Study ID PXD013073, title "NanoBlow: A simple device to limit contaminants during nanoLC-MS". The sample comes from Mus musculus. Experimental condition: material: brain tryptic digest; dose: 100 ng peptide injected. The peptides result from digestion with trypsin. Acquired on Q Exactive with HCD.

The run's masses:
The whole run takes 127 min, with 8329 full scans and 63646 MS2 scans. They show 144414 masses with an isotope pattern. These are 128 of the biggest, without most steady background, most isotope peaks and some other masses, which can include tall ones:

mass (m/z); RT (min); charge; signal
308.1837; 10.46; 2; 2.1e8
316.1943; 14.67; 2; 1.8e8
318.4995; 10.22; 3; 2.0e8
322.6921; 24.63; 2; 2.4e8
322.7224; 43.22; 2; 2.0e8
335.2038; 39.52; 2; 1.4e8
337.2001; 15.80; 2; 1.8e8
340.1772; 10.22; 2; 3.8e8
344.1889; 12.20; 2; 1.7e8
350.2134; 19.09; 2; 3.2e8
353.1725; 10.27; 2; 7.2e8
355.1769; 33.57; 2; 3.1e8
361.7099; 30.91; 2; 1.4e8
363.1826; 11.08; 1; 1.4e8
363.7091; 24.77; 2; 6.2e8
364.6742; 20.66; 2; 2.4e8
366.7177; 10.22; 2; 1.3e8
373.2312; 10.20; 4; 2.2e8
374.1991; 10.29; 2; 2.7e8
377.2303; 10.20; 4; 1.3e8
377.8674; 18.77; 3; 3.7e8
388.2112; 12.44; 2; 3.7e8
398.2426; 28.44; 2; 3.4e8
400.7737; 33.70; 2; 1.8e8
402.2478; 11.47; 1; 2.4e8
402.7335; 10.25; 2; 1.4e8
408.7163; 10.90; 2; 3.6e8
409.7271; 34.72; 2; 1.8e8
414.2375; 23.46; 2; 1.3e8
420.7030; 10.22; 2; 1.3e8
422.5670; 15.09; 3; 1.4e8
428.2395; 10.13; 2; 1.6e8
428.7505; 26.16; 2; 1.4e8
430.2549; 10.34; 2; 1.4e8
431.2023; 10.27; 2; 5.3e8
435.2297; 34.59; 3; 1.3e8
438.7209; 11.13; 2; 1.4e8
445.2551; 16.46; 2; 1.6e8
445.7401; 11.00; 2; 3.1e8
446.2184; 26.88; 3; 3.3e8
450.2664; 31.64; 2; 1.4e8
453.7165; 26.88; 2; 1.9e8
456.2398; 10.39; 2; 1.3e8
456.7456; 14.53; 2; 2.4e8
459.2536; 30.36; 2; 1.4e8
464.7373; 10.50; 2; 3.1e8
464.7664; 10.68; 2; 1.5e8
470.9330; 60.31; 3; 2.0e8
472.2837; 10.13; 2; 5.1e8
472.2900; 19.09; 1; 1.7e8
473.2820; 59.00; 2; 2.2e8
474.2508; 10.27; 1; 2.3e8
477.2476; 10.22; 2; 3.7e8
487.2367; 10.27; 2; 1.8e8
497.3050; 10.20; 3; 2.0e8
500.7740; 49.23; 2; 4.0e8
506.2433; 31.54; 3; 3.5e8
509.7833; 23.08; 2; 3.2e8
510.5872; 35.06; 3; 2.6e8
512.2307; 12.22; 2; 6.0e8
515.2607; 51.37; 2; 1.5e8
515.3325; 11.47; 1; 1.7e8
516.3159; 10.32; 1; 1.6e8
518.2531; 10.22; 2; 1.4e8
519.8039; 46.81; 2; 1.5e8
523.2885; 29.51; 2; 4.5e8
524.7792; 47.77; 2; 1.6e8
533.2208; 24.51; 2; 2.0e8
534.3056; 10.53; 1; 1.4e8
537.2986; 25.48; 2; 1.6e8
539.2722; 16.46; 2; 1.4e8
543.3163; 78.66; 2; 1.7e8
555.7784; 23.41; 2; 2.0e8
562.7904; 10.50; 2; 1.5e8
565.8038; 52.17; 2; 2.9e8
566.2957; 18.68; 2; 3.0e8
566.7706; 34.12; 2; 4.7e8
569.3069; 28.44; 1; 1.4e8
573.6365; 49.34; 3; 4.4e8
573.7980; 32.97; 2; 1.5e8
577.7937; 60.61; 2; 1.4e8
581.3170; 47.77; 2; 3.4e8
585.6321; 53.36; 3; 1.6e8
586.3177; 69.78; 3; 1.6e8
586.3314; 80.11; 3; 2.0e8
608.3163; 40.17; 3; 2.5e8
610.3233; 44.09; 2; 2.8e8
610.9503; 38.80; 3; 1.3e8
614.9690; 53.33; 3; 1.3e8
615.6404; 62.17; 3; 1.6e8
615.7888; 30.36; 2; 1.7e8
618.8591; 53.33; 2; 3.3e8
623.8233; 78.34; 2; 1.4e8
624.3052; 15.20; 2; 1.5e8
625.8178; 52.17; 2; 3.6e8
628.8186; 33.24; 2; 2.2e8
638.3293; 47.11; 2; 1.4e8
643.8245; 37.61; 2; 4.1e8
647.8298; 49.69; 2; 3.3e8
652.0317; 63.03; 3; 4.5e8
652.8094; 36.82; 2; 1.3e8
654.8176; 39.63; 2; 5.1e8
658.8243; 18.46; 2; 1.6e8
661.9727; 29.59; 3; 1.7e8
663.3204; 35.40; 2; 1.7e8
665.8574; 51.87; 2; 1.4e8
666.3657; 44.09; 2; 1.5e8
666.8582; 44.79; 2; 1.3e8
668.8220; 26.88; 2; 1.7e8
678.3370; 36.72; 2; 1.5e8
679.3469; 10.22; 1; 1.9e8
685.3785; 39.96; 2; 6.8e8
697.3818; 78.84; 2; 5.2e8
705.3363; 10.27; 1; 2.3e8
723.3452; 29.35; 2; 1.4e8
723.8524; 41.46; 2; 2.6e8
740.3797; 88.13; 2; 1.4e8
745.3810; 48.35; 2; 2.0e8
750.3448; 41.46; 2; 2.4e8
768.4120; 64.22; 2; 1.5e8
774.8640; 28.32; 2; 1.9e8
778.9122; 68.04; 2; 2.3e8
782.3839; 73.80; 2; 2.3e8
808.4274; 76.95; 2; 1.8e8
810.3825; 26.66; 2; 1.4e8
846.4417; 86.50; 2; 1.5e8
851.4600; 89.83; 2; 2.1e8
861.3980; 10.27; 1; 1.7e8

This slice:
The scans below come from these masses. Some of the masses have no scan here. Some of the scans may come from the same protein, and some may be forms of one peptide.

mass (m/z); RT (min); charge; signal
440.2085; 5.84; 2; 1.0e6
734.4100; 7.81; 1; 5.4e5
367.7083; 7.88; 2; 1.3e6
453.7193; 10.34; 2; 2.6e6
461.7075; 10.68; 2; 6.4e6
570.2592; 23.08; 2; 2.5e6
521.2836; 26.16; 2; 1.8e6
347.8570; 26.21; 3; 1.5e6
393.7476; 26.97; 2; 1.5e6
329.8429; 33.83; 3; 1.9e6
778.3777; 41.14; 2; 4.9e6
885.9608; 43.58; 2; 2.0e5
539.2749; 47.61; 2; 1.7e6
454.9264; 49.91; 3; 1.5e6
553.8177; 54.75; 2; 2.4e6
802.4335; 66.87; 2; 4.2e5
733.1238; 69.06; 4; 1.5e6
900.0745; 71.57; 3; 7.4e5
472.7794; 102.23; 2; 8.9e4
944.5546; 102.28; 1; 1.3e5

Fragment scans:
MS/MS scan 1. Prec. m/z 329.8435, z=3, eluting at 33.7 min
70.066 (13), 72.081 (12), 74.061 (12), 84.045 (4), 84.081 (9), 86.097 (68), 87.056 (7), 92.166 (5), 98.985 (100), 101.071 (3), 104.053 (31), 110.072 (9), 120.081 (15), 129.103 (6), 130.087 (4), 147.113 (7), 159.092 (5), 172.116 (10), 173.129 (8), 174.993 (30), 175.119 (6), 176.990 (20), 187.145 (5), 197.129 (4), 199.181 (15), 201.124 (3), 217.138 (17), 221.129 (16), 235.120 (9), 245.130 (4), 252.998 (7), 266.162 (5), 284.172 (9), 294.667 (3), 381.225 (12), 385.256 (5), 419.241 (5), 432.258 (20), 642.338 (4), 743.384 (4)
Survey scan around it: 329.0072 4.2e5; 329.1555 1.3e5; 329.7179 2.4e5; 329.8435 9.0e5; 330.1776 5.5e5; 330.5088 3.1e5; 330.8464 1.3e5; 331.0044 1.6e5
Putative peptide: MLTFNPHK 0.99
From: Mitogen-activated protein kinase 1 (Mapk1, P63085) (or a close relative)
Annotation:
70.066	imm P
74.061	y1++
84.081	imm K-NH3
86.097	imm L/I
87.056	imm N
104.053	imm M
110.072	imm H
120.081	imm F
129.103	y1-H2O
130.087	y1-NH3
147.113	y1
217.138	a2
245.130	b2
266.162	y2-H2O
284.172	y2
381.225	y3
642.338	y5
743.384	y6

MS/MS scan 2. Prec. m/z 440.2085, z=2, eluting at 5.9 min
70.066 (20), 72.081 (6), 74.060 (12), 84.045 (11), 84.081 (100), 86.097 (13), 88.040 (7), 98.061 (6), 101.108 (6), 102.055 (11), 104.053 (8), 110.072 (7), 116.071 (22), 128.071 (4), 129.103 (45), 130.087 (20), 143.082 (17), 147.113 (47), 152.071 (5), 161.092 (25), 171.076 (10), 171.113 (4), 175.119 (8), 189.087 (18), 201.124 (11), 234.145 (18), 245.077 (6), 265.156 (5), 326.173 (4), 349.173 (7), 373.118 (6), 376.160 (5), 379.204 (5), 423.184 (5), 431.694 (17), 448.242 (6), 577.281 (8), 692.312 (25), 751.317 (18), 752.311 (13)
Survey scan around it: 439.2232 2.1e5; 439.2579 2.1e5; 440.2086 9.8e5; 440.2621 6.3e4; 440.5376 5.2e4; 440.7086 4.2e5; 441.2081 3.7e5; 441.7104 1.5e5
Putative peptide: KPC[+57.0215]DTMK 0.95
From: Glutamate receptor 2 (Gria2, P23819) (or a close relative)
Annotation:
70.066	imm P
74.060	imm T
84.081	imm K-NH3
88.040	imm D
101.108	a1
104.053	imm M
129.103	y1-H2O
130.087	y1-NH3
147.113	y1
373.118	internal PC[+57.0215]D
376.160	y6++
379.204	y3
431.694	precursor-NH3++
751.317	y6

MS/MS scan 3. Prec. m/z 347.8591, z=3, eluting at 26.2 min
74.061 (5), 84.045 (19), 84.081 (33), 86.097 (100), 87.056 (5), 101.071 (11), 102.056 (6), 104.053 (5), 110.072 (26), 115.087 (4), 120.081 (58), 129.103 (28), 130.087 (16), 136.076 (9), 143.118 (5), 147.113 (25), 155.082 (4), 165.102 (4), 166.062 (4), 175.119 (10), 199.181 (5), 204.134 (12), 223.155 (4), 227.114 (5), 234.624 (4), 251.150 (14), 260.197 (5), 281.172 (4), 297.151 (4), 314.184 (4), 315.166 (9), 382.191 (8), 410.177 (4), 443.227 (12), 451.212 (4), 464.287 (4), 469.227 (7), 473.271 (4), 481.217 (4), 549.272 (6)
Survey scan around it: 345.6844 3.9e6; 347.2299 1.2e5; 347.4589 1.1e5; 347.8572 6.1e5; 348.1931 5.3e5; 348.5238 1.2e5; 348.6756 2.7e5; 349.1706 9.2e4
Putative peptide: SAHNAPGFLK 0.90; alternatively LHMSLQQGK 0.10
From: Sorbin and SH3 domain-containing protein 2 (Sorbs2, Q3UTJ2)
Annotation for the leading candidate:
74.061	y1++
84.081	imm K-NH3
86.097	imm L/I
87.056	imm N
110.072	imm H
120.081	imm F
129.103	y1-H2O
130.087	y1-NH3
147.113	y1
155.082	internal PG
204.134	y3++
260.197	y2
281.172	y5++
410.177	b4
464.287	y4
481.217	b5

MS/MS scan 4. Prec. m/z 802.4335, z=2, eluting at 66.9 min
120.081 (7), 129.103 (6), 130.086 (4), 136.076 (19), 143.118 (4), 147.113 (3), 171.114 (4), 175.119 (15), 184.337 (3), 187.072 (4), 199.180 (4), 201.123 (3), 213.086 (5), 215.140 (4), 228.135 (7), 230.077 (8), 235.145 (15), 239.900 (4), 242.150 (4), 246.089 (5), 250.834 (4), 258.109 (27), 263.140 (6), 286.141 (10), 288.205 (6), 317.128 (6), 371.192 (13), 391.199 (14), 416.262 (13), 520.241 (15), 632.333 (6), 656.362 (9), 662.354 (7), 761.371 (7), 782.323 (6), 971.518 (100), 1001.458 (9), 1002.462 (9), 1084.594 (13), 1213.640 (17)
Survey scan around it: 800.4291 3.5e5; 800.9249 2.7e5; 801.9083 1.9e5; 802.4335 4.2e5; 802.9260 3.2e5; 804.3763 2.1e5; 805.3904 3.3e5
Putative peptide: YVQELPLETDGALR 0.90
From: von Willebrand factor A domain-containing protein 5A (Vwa5a, Q99KC8)
Annotation:
136.076	imm Y
175.119	y1
228.135	internal VQ
235.145	a2
242.150	internal GAL
258.109	internal QE
263.140	b2
288.205	y2
371.192	internal QEL
391.199	b3
416.262	y4
520.241	b4
632.333	y6
662.354	y12-H2O++
761.371	y7
971.518	y9
1084.594	y10
1213.640	y11

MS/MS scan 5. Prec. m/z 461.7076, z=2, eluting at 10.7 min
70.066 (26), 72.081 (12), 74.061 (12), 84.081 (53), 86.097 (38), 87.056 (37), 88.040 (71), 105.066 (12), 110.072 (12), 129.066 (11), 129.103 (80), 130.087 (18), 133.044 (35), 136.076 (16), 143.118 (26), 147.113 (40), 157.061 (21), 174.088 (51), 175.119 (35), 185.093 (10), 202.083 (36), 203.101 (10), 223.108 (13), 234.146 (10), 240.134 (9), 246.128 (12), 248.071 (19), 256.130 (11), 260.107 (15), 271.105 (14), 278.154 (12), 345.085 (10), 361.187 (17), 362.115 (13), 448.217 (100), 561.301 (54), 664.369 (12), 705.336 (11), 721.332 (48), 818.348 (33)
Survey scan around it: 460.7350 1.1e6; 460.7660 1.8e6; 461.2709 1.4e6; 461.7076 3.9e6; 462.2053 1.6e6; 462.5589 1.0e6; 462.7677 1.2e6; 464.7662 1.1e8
Putative peptide: NSC[+57.0215]ISGER 0.98
From: Galectin-related protein (Lgalsl, Q8VED9)
Annotation:
86.097	imm L/I
87.056	a1
133.044	imm C(cam)
174.088	a2
175.119	y1
202.083	b2
248.071	internal SC[+57.0215]
345.085	b3-NH3
361.187	y3
362.115	b3
448.217	y4
561.301	y5
721.332	y6

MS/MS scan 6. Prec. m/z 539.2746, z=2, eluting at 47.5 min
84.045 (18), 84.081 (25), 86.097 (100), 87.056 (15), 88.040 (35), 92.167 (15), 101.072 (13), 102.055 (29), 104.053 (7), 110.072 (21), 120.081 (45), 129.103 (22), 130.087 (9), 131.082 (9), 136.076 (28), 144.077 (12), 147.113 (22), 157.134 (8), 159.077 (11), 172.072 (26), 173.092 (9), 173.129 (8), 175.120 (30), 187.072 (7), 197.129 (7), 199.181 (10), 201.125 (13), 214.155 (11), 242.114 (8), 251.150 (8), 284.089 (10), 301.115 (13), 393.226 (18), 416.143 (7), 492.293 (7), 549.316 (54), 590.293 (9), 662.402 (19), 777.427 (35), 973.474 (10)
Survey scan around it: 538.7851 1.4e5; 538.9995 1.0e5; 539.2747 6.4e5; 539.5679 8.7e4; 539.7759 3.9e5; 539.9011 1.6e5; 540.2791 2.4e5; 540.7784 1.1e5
Putative peptide: NGEDLGVAFR 0.99
From: Heterogeneous nuclear ribonucleoprotein U-like protein 2 (Hnrnpul2, Q00PI9)
Annotation:
84.045	imm E-H2O
86.097	imm L/I
87.056	a1
88.040	imm D
102.055	imm E
120.081	imm F
144.077	a2
159.077	internal GE-CO
172.072	b2
175.120	y1
187.072	internal GE
284.089	b3-NH3
301.115	b3
393.226	y3
416.143	b4
492.293	y4
549.316	y5
662.402	y6
777.427	y7

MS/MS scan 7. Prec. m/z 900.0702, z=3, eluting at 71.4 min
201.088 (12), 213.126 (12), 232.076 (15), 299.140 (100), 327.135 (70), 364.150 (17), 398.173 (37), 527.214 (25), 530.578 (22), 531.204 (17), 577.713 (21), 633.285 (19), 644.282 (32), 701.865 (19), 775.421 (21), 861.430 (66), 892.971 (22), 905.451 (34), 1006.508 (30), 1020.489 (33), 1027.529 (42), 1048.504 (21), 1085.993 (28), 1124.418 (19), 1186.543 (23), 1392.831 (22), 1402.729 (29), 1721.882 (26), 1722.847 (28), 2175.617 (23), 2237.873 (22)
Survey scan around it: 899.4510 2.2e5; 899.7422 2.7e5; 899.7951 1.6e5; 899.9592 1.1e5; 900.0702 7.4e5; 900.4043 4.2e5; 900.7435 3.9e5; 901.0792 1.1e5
Putative peptide: YYAEMC[+57.0215]ASPGQSDTTFLEEELKK selected as M+1 0.80
From: Glucose 1,6-bisphosphate synthase (Pgm2l1, Q8CAA7), if the peptide is right
Annotation:
201.088	internal AE
232.076	internal C[+57.0215]A
299.140	a2
327.135	b2
364.150	internal YAE
398.173	b3
527.214	b4
775.421	y6
861.430	y15++
1020.489	y18++
1085.993	y19++
1721.882	y15

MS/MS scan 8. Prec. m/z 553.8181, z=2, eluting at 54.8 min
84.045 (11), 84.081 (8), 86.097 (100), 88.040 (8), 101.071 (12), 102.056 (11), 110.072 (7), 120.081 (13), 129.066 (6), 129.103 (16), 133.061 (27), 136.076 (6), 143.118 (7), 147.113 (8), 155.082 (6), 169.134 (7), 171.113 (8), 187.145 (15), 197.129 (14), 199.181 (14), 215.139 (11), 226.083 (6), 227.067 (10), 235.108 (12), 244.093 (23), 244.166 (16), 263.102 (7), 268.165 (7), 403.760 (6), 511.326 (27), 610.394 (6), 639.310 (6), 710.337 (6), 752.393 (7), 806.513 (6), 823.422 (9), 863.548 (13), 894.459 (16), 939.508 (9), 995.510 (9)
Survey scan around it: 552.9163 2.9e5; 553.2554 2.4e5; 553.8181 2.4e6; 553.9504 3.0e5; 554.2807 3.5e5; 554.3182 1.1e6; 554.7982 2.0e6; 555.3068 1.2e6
Putative peptide: DQGPVVPGLPK 0.99
From: Microtubule-associated protein 6 (Map6, Q7TSJ2)
Annotation:
84.045	imm Q-NH3
84.081	imm K-NH3
86.097	imm L/I
88.040	a1
101.071	imm Q
129.103	y1-H2O
143.118	internal GL-CO
147.113	y1
155.082	internal GP
169.134	internal PV-CO
171.113	internal GL
197.129	internal PV
226.083	b2-H2O
227.067	b2-NH3
244.093	b2
244.166	y2
268.165	internal PGL
403.760	y8++
511.326	y5
610.394	y6
806.513	y8
Likely interfering peptide: ITALDEFATK (2+, m/z 554.80): b2 215.139, y6 710.337, y7 823.422, y8 894.459, y9 995.510

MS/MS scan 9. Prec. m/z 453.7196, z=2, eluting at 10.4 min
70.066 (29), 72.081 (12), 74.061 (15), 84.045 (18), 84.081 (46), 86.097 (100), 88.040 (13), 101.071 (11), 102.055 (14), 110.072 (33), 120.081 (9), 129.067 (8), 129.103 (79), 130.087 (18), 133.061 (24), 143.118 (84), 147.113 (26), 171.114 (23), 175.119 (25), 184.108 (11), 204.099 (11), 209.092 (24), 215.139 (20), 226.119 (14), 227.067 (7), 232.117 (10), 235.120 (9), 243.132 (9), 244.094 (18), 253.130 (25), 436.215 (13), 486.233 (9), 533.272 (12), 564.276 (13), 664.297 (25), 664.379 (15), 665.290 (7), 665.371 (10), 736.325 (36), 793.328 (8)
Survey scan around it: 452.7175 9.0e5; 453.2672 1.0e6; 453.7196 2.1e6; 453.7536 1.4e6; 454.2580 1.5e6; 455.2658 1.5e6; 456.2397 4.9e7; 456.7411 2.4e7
Putative peptide: GLGDQSSSR 0.99
From: Sorbin and SH3 domain-containing protein 2 (Sorbs2, Q3UTJ2)
Annotation:
84.045	imm Q-NH3
86.097	imm L/I
88.040	imm D
101.071	imm Q
143.118	a2
171.114	b2
175.119	y1
436.215	y4
564.276	y5
736.325	y7

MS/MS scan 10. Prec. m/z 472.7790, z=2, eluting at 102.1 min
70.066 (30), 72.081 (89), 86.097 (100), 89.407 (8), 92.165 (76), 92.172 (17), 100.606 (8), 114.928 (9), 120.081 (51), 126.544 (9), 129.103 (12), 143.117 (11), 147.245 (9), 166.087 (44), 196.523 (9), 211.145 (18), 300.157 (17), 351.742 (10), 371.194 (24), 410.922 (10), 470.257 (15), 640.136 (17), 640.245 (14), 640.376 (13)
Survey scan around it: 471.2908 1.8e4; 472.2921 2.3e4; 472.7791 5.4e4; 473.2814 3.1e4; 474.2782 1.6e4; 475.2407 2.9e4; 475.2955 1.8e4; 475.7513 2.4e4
Putative peptide: ADIAVPLVF 0.98
From: Microtubule-associated protein 6 (Map6, Q7TSJ2)
Annotation:
70.066	imm P
72.081	imm V
86.097	imm L/I
120.081	imm F
166.087	y1
211.145	internal PL
300.157	b3
371.194	b4
470.257	b5

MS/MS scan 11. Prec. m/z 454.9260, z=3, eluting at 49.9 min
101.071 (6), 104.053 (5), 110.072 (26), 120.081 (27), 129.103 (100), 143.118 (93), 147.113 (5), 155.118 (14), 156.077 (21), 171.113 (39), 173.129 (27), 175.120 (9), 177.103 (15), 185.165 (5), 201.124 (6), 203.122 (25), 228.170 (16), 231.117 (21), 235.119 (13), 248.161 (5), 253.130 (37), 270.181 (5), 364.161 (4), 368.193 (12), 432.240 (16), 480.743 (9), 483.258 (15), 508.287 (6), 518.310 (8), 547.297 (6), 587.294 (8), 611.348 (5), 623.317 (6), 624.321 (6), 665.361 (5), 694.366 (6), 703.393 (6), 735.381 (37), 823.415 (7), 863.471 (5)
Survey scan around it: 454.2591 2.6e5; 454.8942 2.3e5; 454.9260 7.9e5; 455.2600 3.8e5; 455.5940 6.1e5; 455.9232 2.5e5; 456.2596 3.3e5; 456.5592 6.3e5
Putative peptide: GLVMVKPGSIQPH 0.99
From: Elongation factor Tu, mitochondrial (Tufm, Q8BFR5)
Annotation:
101.071	imm Q
104.053	imm M
110.072	imm H
143.118	a2
156.077	y1
171.113	b2
173.129	internal SI-CO
201.124	internal SI
203.122	internal VM-CO
228.170	internal VK
231.117	internal VM
235.119	y2-H2O
253.130	y2
270.181	b3
364.161	y3-NH3
368.193	y7++
432.240	y8++
483.258	internal PGSIQ
547.297	y10++
735.381	y7
863.471	y8

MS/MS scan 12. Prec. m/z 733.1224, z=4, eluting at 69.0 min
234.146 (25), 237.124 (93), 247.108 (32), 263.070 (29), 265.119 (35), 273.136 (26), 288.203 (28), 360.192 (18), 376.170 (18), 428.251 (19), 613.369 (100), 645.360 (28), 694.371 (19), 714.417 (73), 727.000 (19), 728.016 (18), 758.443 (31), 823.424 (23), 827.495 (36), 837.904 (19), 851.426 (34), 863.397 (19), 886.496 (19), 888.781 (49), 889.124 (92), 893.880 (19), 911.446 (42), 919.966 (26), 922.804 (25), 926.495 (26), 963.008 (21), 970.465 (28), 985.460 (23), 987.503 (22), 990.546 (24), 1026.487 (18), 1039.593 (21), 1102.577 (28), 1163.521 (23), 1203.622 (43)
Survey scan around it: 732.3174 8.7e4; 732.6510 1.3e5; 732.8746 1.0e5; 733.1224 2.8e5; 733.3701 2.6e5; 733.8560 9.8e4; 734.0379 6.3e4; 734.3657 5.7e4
Putative peptide: YTLC[+57.0215]SDN[+0.9840]HGIKPPTPEQYLTPLQQK 0.35; alternatively YTLC[+57.0215]SDNHGIKPPTPEQYLTPLQQK selected as M+1 0.30; alternatively YTLC[+57.0215]SDNHGIKPPTPEQ[+0.9840]YLTPLQQK 0.15
From: Syntaphilin (Snph, Q80U23), if the peptide is right
Annotation for the leading candidate:
237.124	a2
247.108	b2-H2O
265.119	b2
360.192	b3-H2O
613.369	y5
714.417	y6
827.495	y7
851.426	y22+++
889.124	y23+++
922.804	y24+++
970.465	b17++
990.546	y8

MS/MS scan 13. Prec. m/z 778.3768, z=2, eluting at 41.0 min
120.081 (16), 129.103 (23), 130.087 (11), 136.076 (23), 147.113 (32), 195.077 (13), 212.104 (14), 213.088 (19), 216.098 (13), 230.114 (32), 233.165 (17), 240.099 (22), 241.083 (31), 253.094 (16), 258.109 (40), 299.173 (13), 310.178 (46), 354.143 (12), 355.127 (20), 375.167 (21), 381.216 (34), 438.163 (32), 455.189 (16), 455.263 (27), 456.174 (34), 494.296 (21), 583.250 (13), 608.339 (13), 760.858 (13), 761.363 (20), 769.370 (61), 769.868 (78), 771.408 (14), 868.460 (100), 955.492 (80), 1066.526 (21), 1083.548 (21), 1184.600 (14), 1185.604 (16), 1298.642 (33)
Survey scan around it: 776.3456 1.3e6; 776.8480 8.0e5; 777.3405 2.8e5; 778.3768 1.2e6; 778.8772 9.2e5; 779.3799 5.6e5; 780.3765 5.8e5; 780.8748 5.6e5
Putative peptide: QENTQSPYNLAYK 0.99
From: Renin receptor (Atp6ap2, Q9CYN9)
Annotation:
129.103	y1-H2O
130.087	y1-NH3
136.076	imm Y
147.113	y1
216.098	internal NT
230.114	a2
240.099	b2-H2O
241.083	b2-NH3
258.109	b2
299.173	internal NLA
310.178	y2
354.143	b3-H2O
355.127	b3-NH3
375.167	internal PYN
381.216	y3
455.189	b4-H2O
456.174	b4-NH3
494.296	y4
583.250	b5-H2O
608.339	y5
769.370	precursor-H2O++
769.868	precursor-NH3++
771.408	y6
868.460	y7
955.492	y8
1066.526	y9-NH3
1083.548	y9
1184.600	y10
1185.604	y10 13C
1298.642	y11

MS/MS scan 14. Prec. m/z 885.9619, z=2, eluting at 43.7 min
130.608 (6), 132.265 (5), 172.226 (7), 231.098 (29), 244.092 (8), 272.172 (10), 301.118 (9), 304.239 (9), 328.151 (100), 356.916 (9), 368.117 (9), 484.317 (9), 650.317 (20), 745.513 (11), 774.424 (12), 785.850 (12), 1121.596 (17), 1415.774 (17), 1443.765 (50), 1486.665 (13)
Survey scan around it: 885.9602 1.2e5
Putative peptide: RPTTPAPTPTTPPQPPD 0.60
From: E3 ubiquitin-protein ligase PPP1R11 (Ppp1r11, Q8K1L5), if the peptide is right
Annotation:
231.098	y2
328.151	y3
650.317	y6
1121.596	b11
1415.774	a14
1443.765	b14

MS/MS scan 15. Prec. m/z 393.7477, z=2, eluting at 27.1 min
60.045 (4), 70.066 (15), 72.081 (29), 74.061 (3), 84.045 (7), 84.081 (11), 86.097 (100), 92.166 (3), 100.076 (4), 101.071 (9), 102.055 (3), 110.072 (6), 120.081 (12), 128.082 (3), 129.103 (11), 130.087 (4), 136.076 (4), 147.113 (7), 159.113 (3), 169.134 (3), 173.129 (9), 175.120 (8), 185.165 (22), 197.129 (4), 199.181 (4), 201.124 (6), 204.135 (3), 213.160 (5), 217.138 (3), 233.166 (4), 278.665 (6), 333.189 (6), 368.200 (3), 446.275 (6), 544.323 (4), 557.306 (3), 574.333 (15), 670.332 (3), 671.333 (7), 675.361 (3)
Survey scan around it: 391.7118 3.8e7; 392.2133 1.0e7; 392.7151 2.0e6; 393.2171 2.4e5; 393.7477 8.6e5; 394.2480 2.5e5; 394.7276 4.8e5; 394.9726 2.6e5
Putative peptide: LVQIASR 0.95
From: Heterogeneous nuclear ribonucleoprotein U-like protein 2 (Hnrnpul2, Q00PI9)
Annotation:
60.045	imm S
72.081	imm V
84.045	imm Q-NH3
86.097	imm L/I
101.071	imm Q
175.120	y1
185.165	a2
213.160	b2
278.665	y5-H2O++
333.189	y3
446.275	y4
557.306	y5-NH3
574.333	y5

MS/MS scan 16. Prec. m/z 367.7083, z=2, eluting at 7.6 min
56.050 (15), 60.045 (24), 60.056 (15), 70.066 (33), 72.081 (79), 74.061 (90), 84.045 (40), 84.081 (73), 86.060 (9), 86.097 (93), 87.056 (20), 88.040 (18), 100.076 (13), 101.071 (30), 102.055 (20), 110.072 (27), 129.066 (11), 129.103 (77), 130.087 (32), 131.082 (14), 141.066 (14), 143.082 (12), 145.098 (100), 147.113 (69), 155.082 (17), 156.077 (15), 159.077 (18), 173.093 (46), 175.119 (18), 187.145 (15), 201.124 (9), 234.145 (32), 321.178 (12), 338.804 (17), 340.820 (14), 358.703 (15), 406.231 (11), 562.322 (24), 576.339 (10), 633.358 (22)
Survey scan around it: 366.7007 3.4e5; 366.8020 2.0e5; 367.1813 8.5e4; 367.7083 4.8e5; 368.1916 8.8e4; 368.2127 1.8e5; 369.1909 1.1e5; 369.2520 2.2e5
Putative peptide: TANTISK 0.95
From: Protein kinase C beta type (Prkcb, P68404)
Annotation:
60.045	imm S
74.061	a1
84.081	imm K-NH3
86.097	imm L/I
87.056	imm N
129.103	y1-H2O
130.087	y1-NH3
145.098	a2
147.113	y1
155.082	b2-H2O
173.093	b2
201.124	internal IS
234.145	y2
358.703	precursor-H2O++
562.322	y5
633.358	y6

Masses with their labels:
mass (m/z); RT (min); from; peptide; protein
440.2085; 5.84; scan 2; KPC[+57.0215]DTMK; Gria2 (or a close relative)
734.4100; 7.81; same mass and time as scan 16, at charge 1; TANTISK; Prkcb
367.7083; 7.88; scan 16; TANTISK; Prkcb
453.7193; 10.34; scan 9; GLGDQSSSR; Sorbs2
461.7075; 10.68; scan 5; NSC[+57.0215]ISGER; Lgalsl
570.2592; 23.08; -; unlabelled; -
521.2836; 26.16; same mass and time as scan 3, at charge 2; SAHNAPGFLK; Sorbs2
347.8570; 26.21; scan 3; SAHNAPGFLK; Sorbs2
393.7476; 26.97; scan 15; LVQIASR; Hnrnpul2
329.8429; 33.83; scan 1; MLTFNPHK; Mapk1 (or a close relative)
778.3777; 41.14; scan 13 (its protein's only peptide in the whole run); QENTQSPYNLAYK; Atp6ap2 (rests on one peptide)
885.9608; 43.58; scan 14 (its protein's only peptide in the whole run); RPTTPAPTPTTPPQPPD (uncertain); Ppp1r11, if the peptide is right (rests on one peptide)
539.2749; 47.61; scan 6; NGEDLGVAFR; Hnrnpul2
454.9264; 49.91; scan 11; GLVMVKPGSIQPH; Tufm
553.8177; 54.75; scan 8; DQGPVVPGLPK; Map6
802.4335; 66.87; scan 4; YVQELPLETDGALR; Vwa5a
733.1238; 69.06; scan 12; YTLC[+57.0215]SDN[+0.9840]HGIKPPTPEQYLTPLQQK (only a guess); Snph, if the peptide is right
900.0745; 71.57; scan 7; YYAEMC[+57.0215]ASPGQSDTTFLEEELKK selected as M+1 (uncertain); Pgm2l1, if the peptide is right
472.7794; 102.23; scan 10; ADIAVPLVF; Map6
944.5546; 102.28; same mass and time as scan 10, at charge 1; ADIAVPLVF; Map6

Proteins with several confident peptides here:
- Scans 3 and 9: 2 peptides of Sorbin and SH3 domain-containing protein 2 (Sorbs2, Q3UTJ2). These scans cover residues 348-356 and 522-531 of its 1180 residues.
- Scans 6 and 15: 2 peptides of Heterogeneous nuclear ribonucleoprotein U-like protein 2 (Hnrnpul2, Q00PI9). These scans cover residues 377-386 and 520-526 of its 745 residues.
- Scans 8 and 10: 2 peptides of Microtubule-associated protein 6 (Map6, Q7TSJ2). These scans cover residues 22-30 and 608-618 of its 906 residues.